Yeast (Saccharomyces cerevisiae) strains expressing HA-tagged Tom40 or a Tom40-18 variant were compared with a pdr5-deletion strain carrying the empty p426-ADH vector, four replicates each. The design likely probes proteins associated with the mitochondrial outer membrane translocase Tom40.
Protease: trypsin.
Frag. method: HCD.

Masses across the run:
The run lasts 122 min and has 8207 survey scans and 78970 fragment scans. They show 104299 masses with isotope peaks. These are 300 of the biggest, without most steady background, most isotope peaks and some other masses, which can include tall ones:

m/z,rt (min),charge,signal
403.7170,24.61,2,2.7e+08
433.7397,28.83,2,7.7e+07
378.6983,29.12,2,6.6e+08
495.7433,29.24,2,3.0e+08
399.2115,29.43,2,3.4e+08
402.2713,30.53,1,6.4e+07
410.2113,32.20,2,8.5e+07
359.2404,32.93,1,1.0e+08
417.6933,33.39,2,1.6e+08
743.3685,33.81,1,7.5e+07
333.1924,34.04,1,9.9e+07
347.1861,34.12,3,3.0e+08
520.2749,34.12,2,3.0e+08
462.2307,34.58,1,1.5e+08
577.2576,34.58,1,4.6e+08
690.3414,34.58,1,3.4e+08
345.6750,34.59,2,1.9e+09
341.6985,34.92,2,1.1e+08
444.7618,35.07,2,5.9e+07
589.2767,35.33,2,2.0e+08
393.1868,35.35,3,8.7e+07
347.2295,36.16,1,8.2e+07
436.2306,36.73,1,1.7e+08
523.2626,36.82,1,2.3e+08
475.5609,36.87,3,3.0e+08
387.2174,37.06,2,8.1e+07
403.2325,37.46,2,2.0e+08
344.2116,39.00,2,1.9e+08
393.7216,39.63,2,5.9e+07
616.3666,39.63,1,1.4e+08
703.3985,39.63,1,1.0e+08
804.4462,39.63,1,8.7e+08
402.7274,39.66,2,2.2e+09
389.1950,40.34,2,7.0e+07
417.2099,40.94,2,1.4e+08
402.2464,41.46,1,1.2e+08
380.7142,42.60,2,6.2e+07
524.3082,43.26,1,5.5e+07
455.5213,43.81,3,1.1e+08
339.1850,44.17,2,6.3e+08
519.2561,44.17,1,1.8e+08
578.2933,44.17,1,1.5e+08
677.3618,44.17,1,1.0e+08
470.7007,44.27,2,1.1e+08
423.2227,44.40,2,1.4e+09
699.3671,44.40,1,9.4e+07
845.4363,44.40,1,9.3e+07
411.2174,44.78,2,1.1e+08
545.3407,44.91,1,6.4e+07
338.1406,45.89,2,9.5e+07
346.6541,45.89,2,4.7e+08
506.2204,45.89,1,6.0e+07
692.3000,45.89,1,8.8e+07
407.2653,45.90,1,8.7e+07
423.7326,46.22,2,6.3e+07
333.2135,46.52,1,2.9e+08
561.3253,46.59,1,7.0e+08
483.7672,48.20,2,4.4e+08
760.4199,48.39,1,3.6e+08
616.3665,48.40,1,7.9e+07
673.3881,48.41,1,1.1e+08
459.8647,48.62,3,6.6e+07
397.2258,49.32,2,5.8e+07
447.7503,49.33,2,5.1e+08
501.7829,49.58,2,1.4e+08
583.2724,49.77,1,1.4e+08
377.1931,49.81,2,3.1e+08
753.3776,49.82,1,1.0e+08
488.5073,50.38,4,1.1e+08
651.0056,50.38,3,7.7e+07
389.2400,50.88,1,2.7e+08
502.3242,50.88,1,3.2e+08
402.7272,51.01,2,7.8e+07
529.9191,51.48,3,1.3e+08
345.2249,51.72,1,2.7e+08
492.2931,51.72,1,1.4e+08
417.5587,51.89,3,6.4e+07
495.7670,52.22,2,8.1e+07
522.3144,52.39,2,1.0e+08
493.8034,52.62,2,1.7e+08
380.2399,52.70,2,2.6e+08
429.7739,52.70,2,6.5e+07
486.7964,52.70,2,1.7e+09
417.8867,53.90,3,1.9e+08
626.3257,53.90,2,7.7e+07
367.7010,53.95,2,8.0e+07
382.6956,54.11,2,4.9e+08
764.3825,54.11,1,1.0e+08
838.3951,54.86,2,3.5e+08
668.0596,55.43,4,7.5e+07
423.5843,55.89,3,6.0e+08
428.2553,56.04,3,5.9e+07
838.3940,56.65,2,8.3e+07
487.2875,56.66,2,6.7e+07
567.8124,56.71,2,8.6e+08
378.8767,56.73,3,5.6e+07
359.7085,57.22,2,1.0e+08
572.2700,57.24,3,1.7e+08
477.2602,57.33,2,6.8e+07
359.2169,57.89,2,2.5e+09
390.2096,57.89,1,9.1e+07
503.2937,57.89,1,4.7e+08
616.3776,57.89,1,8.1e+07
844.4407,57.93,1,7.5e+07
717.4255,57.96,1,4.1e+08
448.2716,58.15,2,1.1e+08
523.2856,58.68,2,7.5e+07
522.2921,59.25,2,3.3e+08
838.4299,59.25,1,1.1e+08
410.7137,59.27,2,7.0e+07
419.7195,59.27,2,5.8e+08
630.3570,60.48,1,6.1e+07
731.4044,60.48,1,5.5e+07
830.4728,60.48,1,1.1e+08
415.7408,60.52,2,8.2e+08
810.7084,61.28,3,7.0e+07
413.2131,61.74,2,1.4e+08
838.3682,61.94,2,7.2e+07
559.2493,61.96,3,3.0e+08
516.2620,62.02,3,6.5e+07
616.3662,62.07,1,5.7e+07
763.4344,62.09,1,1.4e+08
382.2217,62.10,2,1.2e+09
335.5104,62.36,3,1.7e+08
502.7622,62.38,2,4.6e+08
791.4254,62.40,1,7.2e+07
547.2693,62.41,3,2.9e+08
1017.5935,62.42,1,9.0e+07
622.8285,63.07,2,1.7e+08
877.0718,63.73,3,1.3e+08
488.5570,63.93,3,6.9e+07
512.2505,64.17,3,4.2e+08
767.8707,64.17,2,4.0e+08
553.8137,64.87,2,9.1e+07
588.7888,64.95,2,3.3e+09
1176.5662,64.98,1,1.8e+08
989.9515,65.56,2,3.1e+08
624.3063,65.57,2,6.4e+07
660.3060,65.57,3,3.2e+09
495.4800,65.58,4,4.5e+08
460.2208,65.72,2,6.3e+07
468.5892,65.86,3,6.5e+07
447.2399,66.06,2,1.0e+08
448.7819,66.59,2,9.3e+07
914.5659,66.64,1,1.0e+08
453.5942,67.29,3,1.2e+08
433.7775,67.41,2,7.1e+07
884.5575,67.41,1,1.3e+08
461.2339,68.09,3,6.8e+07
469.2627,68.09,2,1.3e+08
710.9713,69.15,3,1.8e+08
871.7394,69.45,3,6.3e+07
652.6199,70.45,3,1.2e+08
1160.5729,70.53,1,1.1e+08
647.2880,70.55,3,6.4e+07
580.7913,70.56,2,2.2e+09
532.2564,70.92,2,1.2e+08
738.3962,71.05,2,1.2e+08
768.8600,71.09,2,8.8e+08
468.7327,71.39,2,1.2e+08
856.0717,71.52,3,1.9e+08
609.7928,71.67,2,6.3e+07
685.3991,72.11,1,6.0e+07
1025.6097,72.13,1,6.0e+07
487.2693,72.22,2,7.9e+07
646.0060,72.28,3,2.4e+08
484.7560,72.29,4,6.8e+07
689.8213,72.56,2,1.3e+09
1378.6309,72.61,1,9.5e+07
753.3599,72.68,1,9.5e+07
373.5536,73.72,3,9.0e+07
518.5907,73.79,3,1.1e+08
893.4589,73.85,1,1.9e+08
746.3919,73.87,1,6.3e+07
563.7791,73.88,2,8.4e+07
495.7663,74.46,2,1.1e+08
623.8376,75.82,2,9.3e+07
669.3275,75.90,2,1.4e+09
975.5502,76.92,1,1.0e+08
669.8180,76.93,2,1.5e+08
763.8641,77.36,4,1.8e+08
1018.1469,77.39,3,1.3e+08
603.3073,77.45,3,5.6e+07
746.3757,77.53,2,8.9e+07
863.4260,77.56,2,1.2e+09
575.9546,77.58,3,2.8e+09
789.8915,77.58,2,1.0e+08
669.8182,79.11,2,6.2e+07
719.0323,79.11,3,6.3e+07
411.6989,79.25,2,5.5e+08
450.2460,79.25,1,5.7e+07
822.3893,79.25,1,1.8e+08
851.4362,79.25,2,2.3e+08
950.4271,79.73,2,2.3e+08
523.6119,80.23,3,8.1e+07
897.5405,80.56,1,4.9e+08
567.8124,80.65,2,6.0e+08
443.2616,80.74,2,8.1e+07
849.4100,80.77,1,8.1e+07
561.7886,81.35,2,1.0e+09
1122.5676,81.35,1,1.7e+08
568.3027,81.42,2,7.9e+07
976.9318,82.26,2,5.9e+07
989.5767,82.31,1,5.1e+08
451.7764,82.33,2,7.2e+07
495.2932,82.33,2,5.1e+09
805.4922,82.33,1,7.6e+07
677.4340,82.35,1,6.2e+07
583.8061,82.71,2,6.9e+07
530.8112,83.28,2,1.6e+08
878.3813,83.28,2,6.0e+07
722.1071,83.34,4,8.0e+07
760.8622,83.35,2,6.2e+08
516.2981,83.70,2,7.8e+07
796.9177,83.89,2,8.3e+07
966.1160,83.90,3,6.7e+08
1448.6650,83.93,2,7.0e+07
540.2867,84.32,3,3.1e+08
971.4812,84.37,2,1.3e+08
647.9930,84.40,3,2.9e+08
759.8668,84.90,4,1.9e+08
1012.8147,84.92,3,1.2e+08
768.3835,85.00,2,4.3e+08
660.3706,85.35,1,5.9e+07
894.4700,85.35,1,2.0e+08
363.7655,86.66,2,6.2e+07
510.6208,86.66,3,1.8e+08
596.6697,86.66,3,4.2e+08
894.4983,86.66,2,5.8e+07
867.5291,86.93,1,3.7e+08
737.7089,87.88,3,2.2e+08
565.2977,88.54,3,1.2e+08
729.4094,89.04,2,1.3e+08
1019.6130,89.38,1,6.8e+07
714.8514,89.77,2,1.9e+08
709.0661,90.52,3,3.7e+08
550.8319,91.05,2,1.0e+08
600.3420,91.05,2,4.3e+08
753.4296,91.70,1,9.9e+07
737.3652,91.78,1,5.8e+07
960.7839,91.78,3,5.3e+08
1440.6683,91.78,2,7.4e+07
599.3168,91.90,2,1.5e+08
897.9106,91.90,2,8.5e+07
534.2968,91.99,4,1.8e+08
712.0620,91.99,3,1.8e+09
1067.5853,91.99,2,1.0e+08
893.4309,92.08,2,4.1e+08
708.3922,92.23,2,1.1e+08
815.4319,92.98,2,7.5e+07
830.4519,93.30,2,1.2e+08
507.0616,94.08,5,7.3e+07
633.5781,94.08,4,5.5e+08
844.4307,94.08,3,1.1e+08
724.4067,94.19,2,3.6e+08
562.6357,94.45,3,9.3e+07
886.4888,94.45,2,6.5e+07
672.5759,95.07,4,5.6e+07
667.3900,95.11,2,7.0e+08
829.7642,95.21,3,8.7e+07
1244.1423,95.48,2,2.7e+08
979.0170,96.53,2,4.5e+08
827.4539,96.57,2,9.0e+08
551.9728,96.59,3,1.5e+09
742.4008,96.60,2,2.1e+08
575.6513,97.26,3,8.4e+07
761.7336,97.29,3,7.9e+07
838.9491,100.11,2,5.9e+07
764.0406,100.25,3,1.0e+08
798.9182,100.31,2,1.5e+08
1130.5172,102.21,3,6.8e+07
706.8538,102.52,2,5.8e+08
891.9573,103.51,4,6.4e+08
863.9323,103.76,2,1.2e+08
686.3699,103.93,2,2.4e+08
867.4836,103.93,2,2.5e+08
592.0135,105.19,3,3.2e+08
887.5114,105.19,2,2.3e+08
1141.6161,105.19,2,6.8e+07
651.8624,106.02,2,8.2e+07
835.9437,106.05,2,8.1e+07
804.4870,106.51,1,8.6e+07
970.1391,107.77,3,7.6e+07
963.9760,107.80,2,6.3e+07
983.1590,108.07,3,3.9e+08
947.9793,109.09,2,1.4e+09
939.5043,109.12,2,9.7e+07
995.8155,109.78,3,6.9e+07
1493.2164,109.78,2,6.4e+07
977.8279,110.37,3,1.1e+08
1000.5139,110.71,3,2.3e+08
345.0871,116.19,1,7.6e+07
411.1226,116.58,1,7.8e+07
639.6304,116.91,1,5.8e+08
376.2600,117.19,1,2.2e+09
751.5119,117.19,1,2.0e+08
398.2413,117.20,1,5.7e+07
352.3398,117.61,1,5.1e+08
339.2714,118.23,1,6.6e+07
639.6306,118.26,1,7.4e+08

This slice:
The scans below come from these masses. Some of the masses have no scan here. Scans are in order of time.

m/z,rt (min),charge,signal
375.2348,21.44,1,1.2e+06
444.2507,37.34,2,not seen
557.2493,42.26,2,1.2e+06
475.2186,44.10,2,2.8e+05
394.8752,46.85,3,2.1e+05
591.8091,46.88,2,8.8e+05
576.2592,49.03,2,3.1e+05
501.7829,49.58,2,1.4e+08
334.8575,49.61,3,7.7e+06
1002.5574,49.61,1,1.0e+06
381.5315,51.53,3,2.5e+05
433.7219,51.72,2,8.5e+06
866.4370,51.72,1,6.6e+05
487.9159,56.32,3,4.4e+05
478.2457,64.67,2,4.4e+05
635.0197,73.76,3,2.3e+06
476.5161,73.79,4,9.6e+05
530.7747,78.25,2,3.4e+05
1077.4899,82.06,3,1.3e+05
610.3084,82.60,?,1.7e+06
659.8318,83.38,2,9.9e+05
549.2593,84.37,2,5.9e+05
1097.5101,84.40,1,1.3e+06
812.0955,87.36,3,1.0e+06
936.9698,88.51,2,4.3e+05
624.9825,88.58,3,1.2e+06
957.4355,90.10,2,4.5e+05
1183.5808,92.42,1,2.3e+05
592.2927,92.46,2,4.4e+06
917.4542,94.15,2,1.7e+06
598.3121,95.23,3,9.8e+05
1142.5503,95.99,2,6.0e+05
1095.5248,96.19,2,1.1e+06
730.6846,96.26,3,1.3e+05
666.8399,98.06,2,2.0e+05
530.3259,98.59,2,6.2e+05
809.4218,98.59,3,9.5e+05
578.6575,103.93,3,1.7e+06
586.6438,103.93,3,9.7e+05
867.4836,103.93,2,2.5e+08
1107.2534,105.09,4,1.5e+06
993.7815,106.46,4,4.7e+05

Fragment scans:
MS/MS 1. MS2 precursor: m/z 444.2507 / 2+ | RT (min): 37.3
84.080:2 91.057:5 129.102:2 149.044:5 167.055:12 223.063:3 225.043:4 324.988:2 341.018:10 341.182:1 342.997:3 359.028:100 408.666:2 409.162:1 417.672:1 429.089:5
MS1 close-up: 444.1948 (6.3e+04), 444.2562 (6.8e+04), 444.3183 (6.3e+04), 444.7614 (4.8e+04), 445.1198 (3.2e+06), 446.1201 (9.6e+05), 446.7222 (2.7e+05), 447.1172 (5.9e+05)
Candidate: (+42.01)-SQAVNAKK - 60%
Peak identities: 129.102 (y1-H2O+) | 84.080 (immonium K-NH3)

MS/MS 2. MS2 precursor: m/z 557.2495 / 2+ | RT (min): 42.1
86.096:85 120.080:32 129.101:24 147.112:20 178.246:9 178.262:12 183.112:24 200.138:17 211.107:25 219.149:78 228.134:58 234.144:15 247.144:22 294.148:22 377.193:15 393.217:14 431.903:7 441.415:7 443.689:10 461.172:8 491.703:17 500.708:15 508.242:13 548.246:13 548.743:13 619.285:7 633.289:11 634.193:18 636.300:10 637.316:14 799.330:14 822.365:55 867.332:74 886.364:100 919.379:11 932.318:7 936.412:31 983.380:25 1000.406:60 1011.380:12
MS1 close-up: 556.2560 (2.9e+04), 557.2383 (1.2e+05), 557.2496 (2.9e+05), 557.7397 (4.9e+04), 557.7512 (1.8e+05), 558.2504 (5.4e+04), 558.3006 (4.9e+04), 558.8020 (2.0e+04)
Candidate: INSM(+31.99)QDVM(+15.99)K - 90%
Peak identities: 147.112 (y1+) | 294.148 (y2+) | 393.217 (y3+) | 508.242 (y4+) | 636.300 (y5+) | 799.330 (y6+) | 886.364 (y7+) | 443.689 (y7++) | 1000.406 (y8+) | 500.708 (y8++) | 228.134 (b2+) | 129.101 (y1-H2O+) | 822.365 (y7-CH4SO+) | 936.412 (y8-CH4SO+) | 983.380 (y8-NH3+) | 491.703 (y8-H2O++) | 211.107 (b2-NH3+) | 461.172 (b4-NH3+) | 200.138 (a2+) | 548.246 (prec-H2O++) | 86.096 (immonium L/I) | 548.743 (prec-H2O++ isotope)

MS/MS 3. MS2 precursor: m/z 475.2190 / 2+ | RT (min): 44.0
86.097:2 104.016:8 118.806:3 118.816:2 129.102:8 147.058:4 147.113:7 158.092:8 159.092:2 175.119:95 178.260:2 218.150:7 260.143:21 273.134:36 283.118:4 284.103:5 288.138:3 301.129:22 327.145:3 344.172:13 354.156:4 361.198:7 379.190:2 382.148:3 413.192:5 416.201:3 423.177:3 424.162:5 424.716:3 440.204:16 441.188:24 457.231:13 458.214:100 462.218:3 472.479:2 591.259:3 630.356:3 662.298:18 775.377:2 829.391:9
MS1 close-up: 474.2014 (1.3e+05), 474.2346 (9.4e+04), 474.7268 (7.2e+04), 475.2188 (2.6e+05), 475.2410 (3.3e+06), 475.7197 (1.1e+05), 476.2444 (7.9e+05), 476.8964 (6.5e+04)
Candidate: C[+71.0371]IAEEDAK - 90%
Peak identities: 147.113 (y1+) | 218.150 (y2+) | 462.218 (y4+) | 591.259 (y5+) | 662.298 (y6+) | 775.377 (y7+) | 288.138 (b2+) | 129.102 (y1-H2O+) | 379.190 (y7-H2O++) | 147.058 (a1+) | 260.143 (a2+) | 86.097 (immonium L/I)

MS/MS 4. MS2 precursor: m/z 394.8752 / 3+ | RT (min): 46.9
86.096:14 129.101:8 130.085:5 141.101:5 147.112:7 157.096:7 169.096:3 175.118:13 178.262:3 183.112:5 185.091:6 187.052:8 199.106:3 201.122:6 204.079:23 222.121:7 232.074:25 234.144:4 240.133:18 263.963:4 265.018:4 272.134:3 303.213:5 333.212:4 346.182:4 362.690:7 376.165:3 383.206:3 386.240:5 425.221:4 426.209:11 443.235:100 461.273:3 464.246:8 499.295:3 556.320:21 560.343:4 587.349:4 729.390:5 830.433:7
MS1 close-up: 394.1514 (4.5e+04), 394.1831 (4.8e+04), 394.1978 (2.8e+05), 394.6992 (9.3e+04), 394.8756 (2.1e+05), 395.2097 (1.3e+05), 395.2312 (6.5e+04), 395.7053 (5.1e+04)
Candidate: SPAPTGSHSLTK - 90%
Peak identities: 147.112 (y1+) | 729.390 (y7+) | 830.433 (y8+) | 464.246 (y9++) | 185.091 (b2+) | 129.101 (y1-H2O+) | 130.085 (y1-NH3+) | 157.096 (a2+) | 86.096 (immonium L/I)

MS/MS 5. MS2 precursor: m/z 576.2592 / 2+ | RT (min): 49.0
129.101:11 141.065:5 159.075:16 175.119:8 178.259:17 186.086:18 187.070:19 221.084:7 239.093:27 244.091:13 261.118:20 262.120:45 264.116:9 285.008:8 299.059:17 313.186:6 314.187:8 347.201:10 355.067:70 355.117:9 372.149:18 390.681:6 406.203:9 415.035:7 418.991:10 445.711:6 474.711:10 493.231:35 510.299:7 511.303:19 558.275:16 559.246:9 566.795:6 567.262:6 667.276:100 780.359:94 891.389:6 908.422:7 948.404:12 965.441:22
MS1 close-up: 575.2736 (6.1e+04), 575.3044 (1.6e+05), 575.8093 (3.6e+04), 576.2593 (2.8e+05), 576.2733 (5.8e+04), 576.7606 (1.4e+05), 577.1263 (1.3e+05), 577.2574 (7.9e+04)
Candidate: N[+0.9840]AGQIC[+71.0371]SSGSR - 90%
Peak identities: 175.119 (y1+) | 406.203 (y4+) | 493.231 (y5+) | 667.276 (y6+) | 780.359 (y7+) | 390.681 (y7++) | 908.422 (y8+) | 965.441 (y9+) | 187.070 (b2+) | 244.091 (b3+) | 372.149 (b4+) | 891.389 (y8-NH3+) | 445.711 (y8-H2O++) | 948.404 (y9-NH3+) | 474.711 (y9-NH3++) | 355.117 (b4-NH3+) | 159.075 (a2+) | 186.086 (GQ internal)

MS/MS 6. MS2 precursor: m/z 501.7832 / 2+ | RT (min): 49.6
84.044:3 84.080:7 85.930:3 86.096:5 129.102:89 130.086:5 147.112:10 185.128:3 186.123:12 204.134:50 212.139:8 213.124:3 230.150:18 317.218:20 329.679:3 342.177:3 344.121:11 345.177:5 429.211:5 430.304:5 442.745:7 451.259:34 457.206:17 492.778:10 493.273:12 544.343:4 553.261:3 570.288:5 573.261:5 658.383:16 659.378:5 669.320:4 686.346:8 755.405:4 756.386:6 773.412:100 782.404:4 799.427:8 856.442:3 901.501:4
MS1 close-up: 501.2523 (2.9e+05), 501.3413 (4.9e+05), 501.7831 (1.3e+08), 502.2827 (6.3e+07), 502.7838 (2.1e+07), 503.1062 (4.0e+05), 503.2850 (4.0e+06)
Candidate: TKDNNLLGK - 99%
Peak identities: 147.112 (y1+) | 204.134 (y2+) | 317.218 (y3+) | 430.304 (y4+) | 544.343 (y5+) | 658.383 (y6+) | 773.412 (y7+) | 901.501 (y8+) | 451.259 (y8++) | 230.150 (b2+) | 345.177 (b3+) | 573.261 (b5+) | 686.346 (b6+) | 799.427 (b7+) | 856.442 (b8+) | 129.102 (y1-H2O+) | 130.086 (y1-NH3+) | 186.123 (y2-H2O+) | 755.405 (y7-H2O+) | 756.386 (y7-NH3+) | 442.745 (y8-NH3++) | 212.139 (b2-H2O+) | 213.124 (b2-NH3+) | 669.320 (b6-NH3+) | 782.404 (b7-NH3+) | 492.778 (prec-H2O++) | 493.273 (prec-NH3++) | 342.177 (NNL internal) | 344.121 (DNN internal) | 457.206 (DNNL internal) | 84.080 (immonium K-NH3) | 86.096 (immonium L/I)

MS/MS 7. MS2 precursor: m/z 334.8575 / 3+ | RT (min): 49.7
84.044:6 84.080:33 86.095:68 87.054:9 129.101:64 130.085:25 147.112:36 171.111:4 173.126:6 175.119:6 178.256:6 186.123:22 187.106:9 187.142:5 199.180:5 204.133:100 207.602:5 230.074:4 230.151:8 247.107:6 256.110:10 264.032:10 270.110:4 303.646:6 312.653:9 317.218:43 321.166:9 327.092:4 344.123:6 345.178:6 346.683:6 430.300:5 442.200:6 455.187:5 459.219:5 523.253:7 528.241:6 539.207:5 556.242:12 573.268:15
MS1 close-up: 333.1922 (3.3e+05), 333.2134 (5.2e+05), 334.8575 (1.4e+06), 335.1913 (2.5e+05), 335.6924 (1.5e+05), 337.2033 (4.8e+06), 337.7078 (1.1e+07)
Same neutral mass as scan 6, in a different charge state and at about the same time. Recurring here: that scan's b2+, b3+, b5+, y1+, y2+, y3+ and y4+.
Candidate: TKDNNLLGK - 99%
Peak identities: 147.112 (y1+) | 204.133 (y2+) | 317.218 (y3+) | 430.300 (y4+) | 230.151 (b2+) | 345.178 (b3+) | 459.219 (b4+) | 573.268 (b5+) | 129.101 (y1-H2O+) | 130.085 (y1-NH3+) | 186.123 (y2-H2O+) | 187.106 (y2-NH3+) | 442.200 (b4-NH3+) | 556.242 (b5-NH3+) | 171.111 (LG internal) | 84.080 (immonium K-NH3) | 86.095 (immonium L/I) | 87.054 (immonium N)

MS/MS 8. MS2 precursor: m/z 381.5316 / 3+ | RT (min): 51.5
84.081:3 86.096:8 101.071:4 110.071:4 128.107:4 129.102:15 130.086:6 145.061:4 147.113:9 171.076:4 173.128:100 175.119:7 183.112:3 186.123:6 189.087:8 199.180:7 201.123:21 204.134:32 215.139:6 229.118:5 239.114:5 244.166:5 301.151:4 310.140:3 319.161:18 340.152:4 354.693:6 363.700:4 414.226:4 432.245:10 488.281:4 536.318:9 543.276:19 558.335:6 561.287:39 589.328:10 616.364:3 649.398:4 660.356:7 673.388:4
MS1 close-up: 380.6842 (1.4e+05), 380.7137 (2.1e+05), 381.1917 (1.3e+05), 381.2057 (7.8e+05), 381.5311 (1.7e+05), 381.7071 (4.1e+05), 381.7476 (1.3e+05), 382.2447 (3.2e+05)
Candidate: SEVTHTLAER - 90%
Peak identities: 175.119 (y1+) | 488.281 (y4+) | 589.328 (y5+) | 363.700 (y6++) | 414.226 (y7++) | 354.693 (y6-H2O++) | 189.087 (a2+) | 86.096 (immonium L/I) | 110.071 (immonium H)

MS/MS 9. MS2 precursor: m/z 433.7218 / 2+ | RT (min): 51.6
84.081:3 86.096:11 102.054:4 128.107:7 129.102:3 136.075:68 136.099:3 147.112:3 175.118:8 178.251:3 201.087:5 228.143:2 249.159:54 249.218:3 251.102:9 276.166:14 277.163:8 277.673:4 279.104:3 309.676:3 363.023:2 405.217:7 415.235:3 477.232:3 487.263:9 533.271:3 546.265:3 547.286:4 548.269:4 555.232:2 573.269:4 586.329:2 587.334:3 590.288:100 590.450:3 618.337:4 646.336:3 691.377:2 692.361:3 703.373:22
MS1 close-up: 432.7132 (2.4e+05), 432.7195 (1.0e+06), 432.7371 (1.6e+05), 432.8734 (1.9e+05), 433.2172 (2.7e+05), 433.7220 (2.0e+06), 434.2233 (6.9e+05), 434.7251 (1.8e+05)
Candidate: YLGQETR - 99%
Peak identities: 175.118 (y1+) | 276.166 (y2+) | 533.271 (y4+) | 590.288 (y5+) | 703.373 (y6+) | 573.269 (b5-H2O+) | 249.159 (a2+) | 86.096 (immonium L/I) | 102.054 (immonium E) | 136.075 (immonium Y)

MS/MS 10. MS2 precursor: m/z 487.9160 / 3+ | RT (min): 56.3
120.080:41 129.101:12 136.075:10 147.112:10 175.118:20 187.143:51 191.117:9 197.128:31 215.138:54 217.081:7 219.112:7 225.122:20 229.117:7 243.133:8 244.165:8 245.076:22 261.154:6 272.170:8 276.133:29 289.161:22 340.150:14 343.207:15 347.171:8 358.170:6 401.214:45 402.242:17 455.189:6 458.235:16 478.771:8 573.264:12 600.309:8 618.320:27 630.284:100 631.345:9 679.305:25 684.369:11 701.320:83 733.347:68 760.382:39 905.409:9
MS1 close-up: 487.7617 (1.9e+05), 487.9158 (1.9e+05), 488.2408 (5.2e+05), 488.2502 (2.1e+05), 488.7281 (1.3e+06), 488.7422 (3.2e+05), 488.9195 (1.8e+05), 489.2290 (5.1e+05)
Candidate: IVKDNNVYDPER - 90%
Peak identities: 175.118 (y1+) | 401.214 (y3+) | 679.305 (y5+) | 340.150 (y5++) | 684.369 (b6+) | 136.075 (immonium Y)

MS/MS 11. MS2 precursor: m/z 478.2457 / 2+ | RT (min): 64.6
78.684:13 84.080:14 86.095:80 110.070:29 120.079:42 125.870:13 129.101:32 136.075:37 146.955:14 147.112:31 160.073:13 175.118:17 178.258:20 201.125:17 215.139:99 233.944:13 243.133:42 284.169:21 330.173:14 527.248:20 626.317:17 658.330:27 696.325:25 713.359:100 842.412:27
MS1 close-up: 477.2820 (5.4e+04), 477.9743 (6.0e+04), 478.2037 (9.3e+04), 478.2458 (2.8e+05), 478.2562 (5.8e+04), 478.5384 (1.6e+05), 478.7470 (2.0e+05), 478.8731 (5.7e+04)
Candidate: LESVENHK - 99%
Peak identities: 147.112 (y1+) | 284.169 (y2+) | 527.248 (y4+) | 626.317 (y5+) | 713.359 (y6+) | 842.412 (y7+) | 243.133 (b2+) | 129.101 (y1-H2O+) | 696.325 (y6-NH3+) | 215.139 (a2+) | 84.080 (immonium K-NH3) | 86.095 (immonium L/I) | 110.070 (immonium H)

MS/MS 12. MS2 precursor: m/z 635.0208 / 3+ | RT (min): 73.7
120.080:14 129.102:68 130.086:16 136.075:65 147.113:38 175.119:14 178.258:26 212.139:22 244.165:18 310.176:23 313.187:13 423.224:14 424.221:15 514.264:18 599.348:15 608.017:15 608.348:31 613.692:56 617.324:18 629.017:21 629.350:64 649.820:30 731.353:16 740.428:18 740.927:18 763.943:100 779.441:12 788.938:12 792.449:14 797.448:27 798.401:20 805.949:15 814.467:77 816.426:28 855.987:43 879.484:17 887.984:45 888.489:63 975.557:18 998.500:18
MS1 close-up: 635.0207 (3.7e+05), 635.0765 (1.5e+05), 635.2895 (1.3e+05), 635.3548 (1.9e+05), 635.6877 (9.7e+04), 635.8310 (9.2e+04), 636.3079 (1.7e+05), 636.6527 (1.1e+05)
Candidate: KM(+15.99)TPALNRPVLLENYK - 99%
Peak identities: 147.113 (y1+) | 310.176 (y2+) | 424.221 (y3+) | 779.441 (y6+) | 975.557 (y8+) | 763.943 (y13++) | 814.467 (y14++) | 887.984 (y15++) | 740.428 (b13++) | 797.448 (b14++) | 129.102 (y1-H2O+) | 130.086 (y1-NH3+) | 805.949 (y14-NH3++) | 855.987 (y15-CH4SO++) | 212.139 (b2-CH4SO+) | 313.187 (b3-CH4SO+) | 788.938 (b14-NH3++) | 613.692 (prec-CH4SO+++) | 629.017 (prec-H2O+++) | 629.350 (prec-NH3+++) | 136.075 (immonium Y) | 740.927 (b13++ isotope) | 888.489 (y15++ isotope)

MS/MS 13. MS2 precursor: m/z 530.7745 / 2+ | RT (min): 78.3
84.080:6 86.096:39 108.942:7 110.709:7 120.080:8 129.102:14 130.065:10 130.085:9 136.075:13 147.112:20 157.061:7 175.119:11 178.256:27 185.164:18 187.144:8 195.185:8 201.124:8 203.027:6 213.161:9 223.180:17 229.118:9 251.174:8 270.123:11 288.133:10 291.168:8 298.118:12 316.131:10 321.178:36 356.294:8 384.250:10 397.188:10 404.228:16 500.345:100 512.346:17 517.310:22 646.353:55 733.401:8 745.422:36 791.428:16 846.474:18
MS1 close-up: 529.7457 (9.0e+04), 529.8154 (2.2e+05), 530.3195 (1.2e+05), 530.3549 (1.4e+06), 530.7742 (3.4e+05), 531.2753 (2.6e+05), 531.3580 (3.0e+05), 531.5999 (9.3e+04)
Candidate: EWVELQTR - 99%
Peak identities: 175.119 (y1+) | 404.228 (y3+) | 517.310 (y4+) | 646.353 (y5+) | 745.422 (y6+) | 316.131 (b2+) | 298.118 (b2-H2O+) | 397.188 (b3-H2O+) | 288.133 (a2+) | 86.096 (immonium L/I)

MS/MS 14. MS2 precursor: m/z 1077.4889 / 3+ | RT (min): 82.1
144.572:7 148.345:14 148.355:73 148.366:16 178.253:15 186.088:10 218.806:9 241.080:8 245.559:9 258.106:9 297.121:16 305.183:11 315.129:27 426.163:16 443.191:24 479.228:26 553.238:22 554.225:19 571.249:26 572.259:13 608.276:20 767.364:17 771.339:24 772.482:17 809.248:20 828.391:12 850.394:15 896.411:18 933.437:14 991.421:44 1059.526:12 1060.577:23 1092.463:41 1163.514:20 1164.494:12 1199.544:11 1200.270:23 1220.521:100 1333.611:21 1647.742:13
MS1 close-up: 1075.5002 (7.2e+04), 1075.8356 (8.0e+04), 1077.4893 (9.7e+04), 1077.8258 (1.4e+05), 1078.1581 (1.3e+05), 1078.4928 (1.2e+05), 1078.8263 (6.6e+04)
Candidate: QEGQQPVTSQEGQSVADQIGATGYYEC[+71.0371]SAK - 90%
Peak identities: 305.183 (y3+) | 479.228 (y4+) | 608.276 (y5+) | 771.339 (y6+) | 991.421 (y8+) | 1092.463 (y9+) | 1163.514 (y10+) | 1220.521 (y11+) | 1333.611 (y12+) | 1647.742 (y15+) | 258.106 (b2+) | 315.129 (b3+) | 443.191 (b4+) | 571.249 (b5+) | 767.364 (b7+) | 241.080 (b2-NH3+) | 297.121 (b3-H2O+) | 426.163 (b4-NH3+) | 553.238 (b5-H2O+) | 554.225 (b5-NH3+) | 850.394 (b8-H2O+) | 186.088 (GQ internal)

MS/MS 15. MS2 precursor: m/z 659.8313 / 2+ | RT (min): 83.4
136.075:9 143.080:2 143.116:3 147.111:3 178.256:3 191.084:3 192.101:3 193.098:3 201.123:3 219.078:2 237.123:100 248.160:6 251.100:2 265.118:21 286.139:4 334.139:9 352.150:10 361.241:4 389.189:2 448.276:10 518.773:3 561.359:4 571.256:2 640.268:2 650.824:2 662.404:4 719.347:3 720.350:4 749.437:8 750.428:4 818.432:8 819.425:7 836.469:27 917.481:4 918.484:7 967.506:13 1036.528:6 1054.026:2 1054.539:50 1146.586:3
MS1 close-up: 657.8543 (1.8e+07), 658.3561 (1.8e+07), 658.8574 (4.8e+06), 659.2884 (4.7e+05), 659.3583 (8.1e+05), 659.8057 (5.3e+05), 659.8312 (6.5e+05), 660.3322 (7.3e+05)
Candidate: TYSMSSTLSLTK - 99%
Peak identities: 147.111 (y1+) | 248.160 (y2+) | 361.241 (y3+) | 448.276 (y4+) | 561.359 (y5+) | 662.404 (y6+) | 749.437 (y7+) | 836.469 (y8+) | 967.506 (y9+) | 1054.539 (y10+) | 265.118 (b2+) | 352.150 (b3+) | 1036.528 (y10-H2O+) | 518.773 (y10-H2O++) | 334.139 (b3-H2O+) | 237.123 (a2+) | 650.824 (prec-H2O++) | 191.084 (SM-CO internal) | 201.123 (LS internal) | 219.078 (SM internal) | 251.100 (YS internal) | 136.075 (immonium Y)

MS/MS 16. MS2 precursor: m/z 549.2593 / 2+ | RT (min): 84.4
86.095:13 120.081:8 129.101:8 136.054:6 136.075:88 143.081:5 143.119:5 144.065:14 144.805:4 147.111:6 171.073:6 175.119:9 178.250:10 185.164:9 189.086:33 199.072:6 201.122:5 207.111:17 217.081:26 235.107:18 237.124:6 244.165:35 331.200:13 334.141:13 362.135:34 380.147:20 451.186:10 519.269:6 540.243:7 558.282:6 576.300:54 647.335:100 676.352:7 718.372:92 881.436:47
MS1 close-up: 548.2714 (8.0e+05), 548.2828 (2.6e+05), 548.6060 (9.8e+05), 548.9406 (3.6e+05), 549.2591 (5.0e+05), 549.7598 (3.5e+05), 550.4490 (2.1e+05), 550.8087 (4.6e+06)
Candidate: DTYAAGSTSPK - 99%
Peak identities: 147.111 (y1+) | 244.165 (y2+) | 331.200 (y3+) | 519.269 (y5+) | 576.300 (y6+) | 647.335 (y7+) | 718.372 (y8+) | 881.436 (y9+) | 217.081 (b2+) | 380.147 (b3+) | 451.186 (b4+) | 129.101 (y1-H2O+) | 558.282 (y6-H2O+) | 199.072 (b2-H2O+) | 362.135 (b3-H2O+) | 189.086 (a2+) | 540.243 (prec-H2O++) | 143.081 (AA internal) | 207.111 (YA-CO internal) | 235.107 (YA internal) | 136.075 (immonium Y)

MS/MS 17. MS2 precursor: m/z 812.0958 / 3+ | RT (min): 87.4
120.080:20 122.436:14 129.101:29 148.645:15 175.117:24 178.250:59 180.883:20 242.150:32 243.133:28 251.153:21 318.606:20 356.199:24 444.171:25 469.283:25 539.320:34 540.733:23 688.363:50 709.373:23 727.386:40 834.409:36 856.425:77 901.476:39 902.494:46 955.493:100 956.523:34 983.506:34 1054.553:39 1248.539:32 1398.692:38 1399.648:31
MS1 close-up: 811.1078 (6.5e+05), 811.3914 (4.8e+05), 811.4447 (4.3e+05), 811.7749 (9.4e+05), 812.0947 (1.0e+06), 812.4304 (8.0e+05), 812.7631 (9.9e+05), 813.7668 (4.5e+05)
Candidate: LAGAGVGQIGIVDNDVVETSNLHR - 90%
Peak identities: 175.117 (y1+) | 727.386 (y6+) | 856.425 (y7+) | 955.493 (y8+) | 1054.553 (y9+) | 834.409 (y15++) | 983.506 (y18++) | 242.150 (b3+) | 469.283 (b6+) | 709.373 (y6-H2O+) | 444.171 (VDND internal)

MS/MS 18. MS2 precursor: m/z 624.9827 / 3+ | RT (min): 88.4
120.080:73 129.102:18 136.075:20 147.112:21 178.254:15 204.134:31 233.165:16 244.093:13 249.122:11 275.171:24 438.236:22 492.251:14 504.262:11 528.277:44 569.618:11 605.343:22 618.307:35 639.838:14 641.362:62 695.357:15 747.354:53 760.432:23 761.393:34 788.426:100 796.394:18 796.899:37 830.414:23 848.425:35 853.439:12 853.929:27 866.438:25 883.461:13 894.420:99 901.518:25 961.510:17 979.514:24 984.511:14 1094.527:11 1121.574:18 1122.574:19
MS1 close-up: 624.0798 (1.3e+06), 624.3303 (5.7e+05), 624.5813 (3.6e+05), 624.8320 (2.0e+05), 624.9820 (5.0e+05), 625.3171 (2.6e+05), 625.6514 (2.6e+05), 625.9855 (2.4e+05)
Candidate: SPGHLISSSLFENDIEK - 99%
Peak identities: 147.112 (y1+) | 504.262 (y4+) | 618.307 (y5+) | 747.354 (y6+) | 894.420 (y7+) | 1094.527 (y9+) | 492.251 (b5+) | 605.343 (b6+) | 866.438 (b9+) | 979.514 (b10+) | 129.102 (y1-H2O+) | 761.393 (b8-H2O+) | 848.425 (b9-H2O+) | 961.510 (b10-H2O+) | 244.093 (EN internal) | 120.080 (immonium F)

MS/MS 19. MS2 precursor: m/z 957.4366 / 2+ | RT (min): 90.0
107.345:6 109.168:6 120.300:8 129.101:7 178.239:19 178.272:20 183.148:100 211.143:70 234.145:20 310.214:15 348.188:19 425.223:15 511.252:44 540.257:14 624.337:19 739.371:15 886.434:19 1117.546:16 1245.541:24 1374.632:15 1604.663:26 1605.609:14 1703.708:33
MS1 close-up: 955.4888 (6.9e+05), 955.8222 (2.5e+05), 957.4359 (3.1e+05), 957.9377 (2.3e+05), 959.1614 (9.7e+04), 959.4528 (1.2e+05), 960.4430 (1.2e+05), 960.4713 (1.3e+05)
Candidate: PIVDDEETEFDIYNSK - 99%
Peak identities: 234.145 (y2+) | 348.188 (y3+) | 511.252 (y4+) | 624.337 (y5+) | 739.371 (y6+) | 886.434 (y7+) | 1245.541 (y10+) | 1374.632 (y11+) | 1604.663 (y13+) | 1703.708 (y14+) | 211.143 (b2+) | 310.214 (b3+) | 540.257 (b5+) | 183.148 (a2+)

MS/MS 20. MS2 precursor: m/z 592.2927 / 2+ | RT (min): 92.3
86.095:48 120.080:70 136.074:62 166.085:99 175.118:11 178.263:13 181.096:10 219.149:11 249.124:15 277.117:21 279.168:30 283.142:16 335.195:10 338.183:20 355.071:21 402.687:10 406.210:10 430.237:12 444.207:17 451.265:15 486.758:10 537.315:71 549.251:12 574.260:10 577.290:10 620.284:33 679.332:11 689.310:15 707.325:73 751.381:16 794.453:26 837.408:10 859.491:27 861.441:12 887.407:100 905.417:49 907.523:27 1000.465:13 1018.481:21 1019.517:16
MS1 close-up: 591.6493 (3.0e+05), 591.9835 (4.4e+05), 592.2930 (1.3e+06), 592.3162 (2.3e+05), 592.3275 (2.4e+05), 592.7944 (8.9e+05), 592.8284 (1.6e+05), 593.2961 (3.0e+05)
Candidate: YFTHASPTLF - 99%
Peak identities: 166.085 (y1+) | 279.168 (y2+) | 549.251 (b4+) | 620.284 (b5+) | 707.325 (b6+) | 402.687 (b7++) | 905.417 (b8+) | 1018.481 (b9+) | 689.310 (b6-H2O+) | 887.407 (b8-H2O+) | 444.207 (b8-H2O++) | 283.142 (a2+) | 249.124 (FT internal) | 86.095 (immonium L/I) | 120.080 (immonium F) | 136.074 (immonium Y)

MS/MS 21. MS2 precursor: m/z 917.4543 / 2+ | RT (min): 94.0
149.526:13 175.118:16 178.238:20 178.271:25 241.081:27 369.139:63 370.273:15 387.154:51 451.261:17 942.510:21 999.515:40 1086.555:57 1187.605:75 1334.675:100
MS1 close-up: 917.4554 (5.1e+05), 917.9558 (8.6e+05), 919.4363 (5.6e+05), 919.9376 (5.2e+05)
Candidate: EEQIFTSGYASAVYIR - 99%
Peak identities: 175.118 (y1+) | 451.261 (y3+) | 942.510 (y8+) | 999.515 (y9+) | 1086.555 (y10+) | 1187.605 (y11+) | 1334.675 (y12+) | 387.154 (b3+) | 241.081 (b2-H2O+) | 369.139 (b3-H2O+)

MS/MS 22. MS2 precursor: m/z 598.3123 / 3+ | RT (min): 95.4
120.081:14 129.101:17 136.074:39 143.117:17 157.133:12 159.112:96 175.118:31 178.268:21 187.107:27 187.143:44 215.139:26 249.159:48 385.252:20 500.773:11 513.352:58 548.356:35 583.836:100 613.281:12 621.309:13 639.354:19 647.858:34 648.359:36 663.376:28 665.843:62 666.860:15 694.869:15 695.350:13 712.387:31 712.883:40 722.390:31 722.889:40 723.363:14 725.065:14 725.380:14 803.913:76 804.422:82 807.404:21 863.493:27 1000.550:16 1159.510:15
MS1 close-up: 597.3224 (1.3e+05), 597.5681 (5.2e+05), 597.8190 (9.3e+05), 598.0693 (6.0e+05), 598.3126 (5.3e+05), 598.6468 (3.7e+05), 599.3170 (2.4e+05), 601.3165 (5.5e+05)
Candidate: SVYIDQSHSLN(+0.98)LFLR - 99%
Peak identities: 175.118 (y1+) | 548.356 (y4+) | 663.376 (y5+) | 863.493 (y7+) | 1000.550 (y8+) | 500.773 (y8++) | 665.843 (y11++) | 722.390 (y12++) | 803.913 (y13++) | 187.107 (b2+) | 159.112 (a2+) | 120.081 (immonium F) | 136.074 (immonium Y) | 722.889 (y12++ isotope) | 804.422 (y13++ isotope)

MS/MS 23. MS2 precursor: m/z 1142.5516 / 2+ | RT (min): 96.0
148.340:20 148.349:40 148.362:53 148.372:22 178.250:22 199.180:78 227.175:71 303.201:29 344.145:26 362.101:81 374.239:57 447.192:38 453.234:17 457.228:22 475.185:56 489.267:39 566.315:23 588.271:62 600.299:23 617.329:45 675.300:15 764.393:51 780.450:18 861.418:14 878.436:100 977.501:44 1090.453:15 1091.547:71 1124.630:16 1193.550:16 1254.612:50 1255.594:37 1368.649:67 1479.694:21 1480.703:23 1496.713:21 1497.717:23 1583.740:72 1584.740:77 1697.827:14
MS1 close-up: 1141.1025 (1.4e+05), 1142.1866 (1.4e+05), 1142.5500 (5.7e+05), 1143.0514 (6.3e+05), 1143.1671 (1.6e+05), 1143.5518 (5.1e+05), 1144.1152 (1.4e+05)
Candidate: LIMDDISQNYNVNFQDAGVK - 99%
Peak identities: 303.201 (y3+) | 374.239 (y4+) | 489.267 (y5+) | 617.329 (y6+) | 764.393 (y7+) | 878.436 (y8+) | 977.501 (y9+) | 1091.547 (y10+) | 1254.612 (y11+) | 1368.649 (y12+) | 1496.713 (y13+) | 1583.740 (y14+) | 227.175 (b2+) | 588.271 (b5+) | 1193.550 (b10+) | 600.299 (y6-NH3+) | 861.418 (y8-NH3+) | 1479.694 (y13-NH3+) | 199.180 (a2+) | 344.145 (DDI internal) | 362.101 (MDD internal) | 475.185 (IMDD internal) | 1480.703 (y13-NH3+ isotope) | 1497.717 (y13+ isotope) | 1584.740 (y14+ isotope)

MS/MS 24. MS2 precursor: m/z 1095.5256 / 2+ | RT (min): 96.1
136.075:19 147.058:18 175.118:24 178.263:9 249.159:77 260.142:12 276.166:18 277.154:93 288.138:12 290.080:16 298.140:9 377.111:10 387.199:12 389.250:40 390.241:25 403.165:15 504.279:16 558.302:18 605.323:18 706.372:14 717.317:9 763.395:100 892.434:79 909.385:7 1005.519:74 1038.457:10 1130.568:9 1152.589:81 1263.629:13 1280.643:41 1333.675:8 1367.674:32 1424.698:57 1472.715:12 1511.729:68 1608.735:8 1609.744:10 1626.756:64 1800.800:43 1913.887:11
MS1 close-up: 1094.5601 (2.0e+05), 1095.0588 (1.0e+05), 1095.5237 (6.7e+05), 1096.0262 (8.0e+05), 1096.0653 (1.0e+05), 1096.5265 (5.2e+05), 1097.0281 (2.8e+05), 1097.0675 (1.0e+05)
Candidate: IYLC[+71.0371]DSGSQFLEGTTDITR - 90%
Peak identities: 175.118 (y1+) | 276.166 (y2+) | 389.250 (y3+) | 504.279 (y4+) | 605.323 (y5+) | 706.372 (y6+) | 763.395 (y7+) | 892.434 (y8+) | 1005.519 (y9+) | 1152.589 (y10+) | 1280.643 (y11+) | 1367.674 (y12+) | 1424.698 (y13+) | 1511.729 (y14+) | 1626.756 (y15+) | 1800.800 (y16+) | 1913.887 (y17+) | 277.154 (b2+) | 390.241 (b3+) | 1038.457 (b9+) | 1263.629 (y11-NH3+) | 1608.735 (y15-H2O+) | 1609.744 (y15-NH3+) | 249.159 (a2+) | 260.142 (LC[+71.0371]-CO internal) | 288.138 (LC[+71.0371] internal) | 290.080 (C[+71.0371]D internal) | 377.111 (C[+71.0371]DS internal) | 403.165 (LC[+71.0371]D internal) | 136.075 (immonium Y)

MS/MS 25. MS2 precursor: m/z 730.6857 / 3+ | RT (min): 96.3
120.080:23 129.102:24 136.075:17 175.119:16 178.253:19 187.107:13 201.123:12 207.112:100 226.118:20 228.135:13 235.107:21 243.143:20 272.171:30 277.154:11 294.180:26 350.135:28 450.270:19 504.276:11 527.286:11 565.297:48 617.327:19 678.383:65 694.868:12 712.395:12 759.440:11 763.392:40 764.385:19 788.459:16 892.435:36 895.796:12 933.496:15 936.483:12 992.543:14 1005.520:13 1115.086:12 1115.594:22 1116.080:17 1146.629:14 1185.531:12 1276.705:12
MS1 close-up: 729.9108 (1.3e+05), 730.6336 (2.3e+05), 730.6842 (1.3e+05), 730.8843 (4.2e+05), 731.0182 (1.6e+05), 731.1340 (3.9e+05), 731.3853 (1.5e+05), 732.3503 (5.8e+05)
Same neutral mass as scan 24, in a different charge state and at about the same time. The peaks in common include scan 24's b2+, y1+, y4+, y7+, y8+ and y9+.
Candidate: IYLC[+71.0371]DSGSQFLEGTTDITR - 90%
Peak identities: 175.119 (y1+) | 504.276 (y4+) | 763.392 (y7+) | 892.435 (y8+) | 1005.520 (y9+) | 277.154 (b2+) | 1185.531 (b10+) | 120.080 (immonium F) | 136.075 (immonium Y)

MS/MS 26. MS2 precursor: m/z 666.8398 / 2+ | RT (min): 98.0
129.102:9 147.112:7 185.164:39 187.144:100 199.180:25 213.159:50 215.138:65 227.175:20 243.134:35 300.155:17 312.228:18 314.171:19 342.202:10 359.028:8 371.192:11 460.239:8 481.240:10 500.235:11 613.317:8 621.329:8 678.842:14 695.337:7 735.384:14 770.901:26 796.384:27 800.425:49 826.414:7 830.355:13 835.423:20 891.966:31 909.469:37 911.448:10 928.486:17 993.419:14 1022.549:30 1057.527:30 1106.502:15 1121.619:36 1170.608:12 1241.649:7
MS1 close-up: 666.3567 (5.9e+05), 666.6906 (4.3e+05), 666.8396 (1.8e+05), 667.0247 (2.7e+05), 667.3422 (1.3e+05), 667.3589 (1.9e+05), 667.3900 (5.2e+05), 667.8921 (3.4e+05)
Candidate: LLLYYEDEFK - 90%
Peak identities: 147.112 (y1+) | 830.355 (y6+) | 993.419 (y7+) | 1106.502 (y8+) | 227.175 (b2+) | 129.102 (y1-H2O+) | 199.180 (a2+)
Another precursor seems to contribute: VIVILTDVYGNK (2+, m/z 667.39): 213.159 (b2+) | 312.228 (b3+) | 481.240 (y4+) | 695.337 (y6+) | 796.384 (y7+) | 909.469 (y8+) | 1022.549 (y9+) | 1121.619 (y10+)

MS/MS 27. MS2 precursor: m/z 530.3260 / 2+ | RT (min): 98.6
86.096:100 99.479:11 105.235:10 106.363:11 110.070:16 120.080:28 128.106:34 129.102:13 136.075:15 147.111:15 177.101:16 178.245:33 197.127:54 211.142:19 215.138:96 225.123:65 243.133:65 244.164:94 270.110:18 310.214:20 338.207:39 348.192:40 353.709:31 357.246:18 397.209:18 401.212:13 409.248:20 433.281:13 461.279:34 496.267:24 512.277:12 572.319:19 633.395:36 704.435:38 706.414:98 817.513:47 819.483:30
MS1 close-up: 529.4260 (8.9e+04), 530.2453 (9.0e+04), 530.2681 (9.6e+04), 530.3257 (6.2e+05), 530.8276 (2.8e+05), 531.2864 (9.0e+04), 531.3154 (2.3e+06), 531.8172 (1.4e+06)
Candidate: EILAYIIPK - 99%
Peak identities: 147.111 (y1+) | 244.164 (y2+) | 357.246 (y3+) | 633.395 (y5+) | 704.435 (y6+) | 817.513 (y7+) | 243.133 (b2+) | 129.102 (y1-H2O+) | 225.123 (b2-H2O+) | 338.207 (b3-H2O+) | 409.248 (b4-H2O+) | 215.138 (a2+) | 211.142 (IP internal) | 348.192 (LAY internal) | 86.096 (immonium L/I) | 136.075 (immonium Y)

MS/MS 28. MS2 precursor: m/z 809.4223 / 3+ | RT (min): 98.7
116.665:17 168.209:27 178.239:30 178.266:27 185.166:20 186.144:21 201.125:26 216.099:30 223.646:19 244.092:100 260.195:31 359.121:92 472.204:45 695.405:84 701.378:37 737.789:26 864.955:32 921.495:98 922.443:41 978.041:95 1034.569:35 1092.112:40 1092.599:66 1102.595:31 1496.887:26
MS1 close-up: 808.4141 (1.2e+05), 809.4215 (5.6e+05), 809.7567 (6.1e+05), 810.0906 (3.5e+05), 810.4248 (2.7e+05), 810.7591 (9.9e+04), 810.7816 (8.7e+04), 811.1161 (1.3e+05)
Candidate: NEDLLNLNVALDDRN(+0.98)GQSALIK - 75%
Peak identities: 260.195 (y2+) | 1102.595 (y10+) | 701.378 (y13++) | 921.495 (y17++) | 978.041 (y18++) | 1034.569 (y19++) | 244.092 (b2+) | 359.121 (b3+) | 472.204 (b4+) | 216.099 (a2+)

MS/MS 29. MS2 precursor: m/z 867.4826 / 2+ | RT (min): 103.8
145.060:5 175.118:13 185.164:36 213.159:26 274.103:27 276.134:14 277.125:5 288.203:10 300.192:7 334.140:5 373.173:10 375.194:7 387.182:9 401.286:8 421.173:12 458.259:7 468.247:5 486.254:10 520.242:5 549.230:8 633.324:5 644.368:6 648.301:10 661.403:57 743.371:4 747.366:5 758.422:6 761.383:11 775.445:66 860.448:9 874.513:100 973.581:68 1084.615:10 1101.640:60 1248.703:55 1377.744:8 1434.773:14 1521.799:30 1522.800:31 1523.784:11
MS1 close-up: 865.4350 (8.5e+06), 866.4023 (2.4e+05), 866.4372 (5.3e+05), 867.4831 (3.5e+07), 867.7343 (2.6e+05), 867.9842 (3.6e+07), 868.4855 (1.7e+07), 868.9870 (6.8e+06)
Candidate: VLSGEFQVVNPYLLR - 99%
Peak identities: 175.118 (y1+) | 288.203 (y2+) | 401.286 (y3+) | 661.403 (y5+) | 775.445 (y6+) | 874.513 (y7+) | 973.581 (y8+) | 1101.640 (y9+) | 1248.703 (y10+) | 1377.744 (y11+) | 1434.773 (y12+) | 1521.799 (y13+) | 213.159 (b2+) | 300.192 (b3+) | 486.254 (b5+) | 633.324 (b6+) | 761.383 (b7+) | 860.448 (b8+) | 758.422 (y6-NH3+) | 1084.615 (y9-NH3+) | 468.247 (b5-H2O+) | 743.371 (b7-H2O+) | 185.164 (a2+) | 458.259 (a5+) | 145.060 (SG internal) | 274.103 (SGE internal) | 276.134 (FQ internal) | 334.140 (GEF internal) | 421.173 (SGEF internal) | 1522.800 (y13+ isotope)

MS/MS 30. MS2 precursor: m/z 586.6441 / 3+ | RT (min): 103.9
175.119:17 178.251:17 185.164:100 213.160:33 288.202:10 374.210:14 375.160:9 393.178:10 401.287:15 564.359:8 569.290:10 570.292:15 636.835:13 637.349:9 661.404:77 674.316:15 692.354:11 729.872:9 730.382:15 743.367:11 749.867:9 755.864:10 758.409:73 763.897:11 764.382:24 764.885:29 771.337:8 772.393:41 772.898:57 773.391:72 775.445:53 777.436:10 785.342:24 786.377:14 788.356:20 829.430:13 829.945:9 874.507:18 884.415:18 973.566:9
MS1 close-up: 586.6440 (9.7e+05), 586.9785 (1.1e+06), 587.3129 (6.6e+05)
Compared with scan 29, this peptide measures about 23.96 Da heavier. Recurring here: scan 29's b2+, y1+, y2+, y3+, y5+, y6+, y7+ and y8+. Moved by the same mass: that scan's b7+ to 785.342, b8+ to 884.415.
Candidate: VLSGEFQVVNPYLLR with an aluminium ion in place of three protons (+23.958 Da) (unlocalised) - 90%
Peak identities: 175.119 (y1+) | 288.202 (y2+) | 401.287 (y3+) | 564.359 (y4+) | 661.404 (y5+) | 775.445 (y6+) | 874.507 (y7+) | 973.566 (y8+) | 729.872 (y12++) | 773.391 (y13++) | 213.160 (b2+) | 785.342 (b7+) | 884.415 (b8+) | 758.409 (y6-NH3+) | 692.354 (y11-H2O++) | 764.382 (y13-H2O++) | 764.885 (y13-NH3++) | 185.164 (a2+) | 374.210 (PYL internal)

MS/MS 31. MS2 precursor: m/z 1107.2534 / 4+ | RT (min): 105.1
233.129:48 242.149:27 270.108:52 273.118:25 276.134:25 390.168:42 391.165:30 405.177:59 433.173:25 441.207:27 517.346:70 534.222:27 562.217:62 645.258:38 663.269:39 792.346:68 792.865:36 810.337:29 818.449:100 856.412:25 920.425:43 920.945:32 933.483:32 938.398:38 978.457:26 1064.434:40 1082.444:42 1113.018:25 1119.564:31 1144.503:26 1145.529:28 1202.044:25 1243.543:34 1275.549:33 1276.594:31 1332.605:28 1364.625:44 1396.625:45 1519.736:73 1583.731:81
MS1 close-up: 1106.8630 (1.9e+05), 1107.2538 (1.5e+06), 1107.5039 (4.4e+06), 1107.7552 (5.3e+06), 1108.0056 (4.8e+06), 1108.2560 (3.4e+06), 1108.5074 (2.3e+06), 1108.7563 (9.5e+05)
Candidate: DGPYETFQGSPASQGILQFDM(+15.99)WDQKPYGM(+15.99)WDWDTLRK - 90%
Peak identities: 517.346 (y4+) | 818.449 (y6+) | 933.483 (y7+) | 1119.564 (y8+) | 1583.731 (y12+) | 856.412 (y13++) | 1144.503 (y17++) | 1202.044 (y18++) | 1275.549 (y19++) | 270.108 (b3+) | 433.173 (b4+) | 562.217 (b5+) | 663.269 (b6+) | 810.337 (b7+) | 938.398 (b8+) | 1082.444 (b10+) | 1519.736 (y12-CH4SO+) | 645.258 (b6-H2O+) | 1064.434 (b10-H2O+) | 405.177 (a4+) | 534.222 (a5+) | 242.149 (LQ internal) | 273.118 (QGS internal) | 276.134 (FQ internal) | 390.168 (PYE internal) | 391.165 (QFD internal) | 441.207 (PASQG internal)

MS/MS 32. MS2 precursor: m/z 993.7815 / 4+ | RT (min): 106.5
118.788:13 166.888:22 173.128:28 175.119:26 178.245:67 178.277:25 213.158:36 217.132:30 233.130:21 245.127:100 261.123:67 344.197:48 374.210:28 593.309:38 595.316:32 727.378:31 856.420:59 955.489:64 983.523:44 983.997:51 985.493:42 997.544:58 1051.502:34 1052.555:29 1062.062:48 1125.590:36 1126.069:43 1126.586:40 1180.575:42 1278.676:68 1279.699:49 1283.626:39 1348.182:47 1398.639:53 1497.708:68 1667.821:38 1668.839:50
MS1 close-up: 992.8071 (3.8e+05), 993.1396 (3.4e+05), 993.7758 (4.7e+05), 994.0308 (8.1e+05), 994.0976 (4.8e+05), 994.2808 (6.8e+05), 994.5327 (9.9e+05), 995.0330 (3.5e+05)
Against scan 17, the neutral mass is about 1537.83 Da heavier. The peaks in common include that scan's y1+, y6+, y7+ and y8+.
Candidate: VLVVGAGGLGC[+71.0371]PALPYLAGAGVGQIGIVDNDVVETSNLHR - 90%
Peak identities: 175.119 (y1+) | 727.378 (y6+) | 856.420 (y7+) | 955.489 (y8+) | 1283.626 (y11+) | 1398.639 (y12+) | 1497.708 (y13+) | 1667.821 (y15+) | 213.158 (b2+) | 997.544 (b11+)

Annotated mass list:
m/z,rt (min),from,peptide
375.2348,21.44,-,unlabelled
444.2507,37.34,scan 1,(+42.01)-SQAVNAKK (uncertain)
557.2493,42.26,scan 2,INSM(+31.99)QDVM(+15.99)K
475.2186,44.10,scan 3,C[+71.0371]IAEEDAK
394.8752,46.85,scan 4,SPAPTGSHSLTK
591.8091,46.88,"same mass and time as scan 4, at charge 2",SPAPTGSHSLTK
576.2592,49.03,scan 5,N[+0.9840]AGQIC[+71.0371]SSGSR
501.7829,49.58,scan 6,TKDNNLLGK
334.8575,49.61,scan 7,TKDNNLLGK
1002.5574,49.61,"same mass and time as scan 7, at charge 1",TKDNNLLGK
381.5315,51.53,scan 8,SEVTHTLAER
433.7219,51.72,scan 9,YLGQETR
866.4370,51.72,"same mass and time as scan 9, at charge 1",YLGQETR
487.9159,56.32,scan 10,IVKDNNVYDPER
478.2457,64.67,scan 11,LESVENHK
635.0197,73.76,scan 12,KM(+15.99)TPALNRPVLLENYK
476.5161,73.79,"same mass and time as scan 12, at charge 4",KM(+15.99)TPALNRPVLLENYK
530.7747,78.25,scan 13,EWVELQTR
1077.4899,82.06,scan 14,QEGQQPVTSQEGQSVADQIGATGYYEC[+71.0371]SAK
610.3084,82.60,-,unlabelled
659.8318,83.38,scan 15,TYSMSSTLSLTK
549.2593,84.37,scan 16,DTYAAGSTSPK
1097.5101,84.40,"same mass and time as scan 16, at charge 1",DTYAAGSTSPK
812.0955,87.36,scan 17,LAGAGVGQIGIVDNDVVETSNLHR
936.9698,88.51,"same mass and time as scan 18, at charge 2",SPGHLISSSLFENDIEK
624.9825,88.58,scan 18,SPGHLISSSLFENDIEK
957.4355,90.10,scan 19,PIVDDEETEFDIYNSK
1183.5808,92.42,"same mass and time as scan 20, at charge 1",YFTHASPTLF
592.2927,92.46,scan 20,YFTHASPTLF
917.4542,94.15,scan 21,EEQIFTSGYASAVYIR
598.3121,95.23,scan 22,SVYIDQSHSLN(+0.98)LFLR
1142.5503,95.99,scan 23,LIMDDISQNYNVNFQDAGVK
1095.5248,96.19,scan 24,IYLC[+71.0371]DSGSQFLEGTTDITR
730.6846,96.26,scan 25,IYLC[+71.0371]DSGSQFLEGTTDITR
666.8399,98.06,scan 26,LLLYYEDEFK
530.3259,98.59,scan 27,EILAYIIPK
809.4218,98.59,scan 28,NEDLLNLNVALDDRN(+0.98)GQSALIK (uncertain)
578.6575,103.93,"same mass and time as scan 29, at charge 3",VLSGEFQVVNPYLLR
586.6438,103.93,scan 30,VLSGEFQVVNPYLLR + an aluminium ion in place of three protons (+23.958 Da) (site open)
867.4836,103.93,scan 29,VLSGEFQVVNPYLLR
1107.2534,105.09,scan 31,DGPYETFQGSPASQGILQFDM(+15.99)WDQKPYGM(+15.99)WDWDTLRK
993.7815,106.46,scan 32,VLVVGAGGLGC[+71.0371]PALPYLAGAGVGQIGIVDNDVVETSNLHR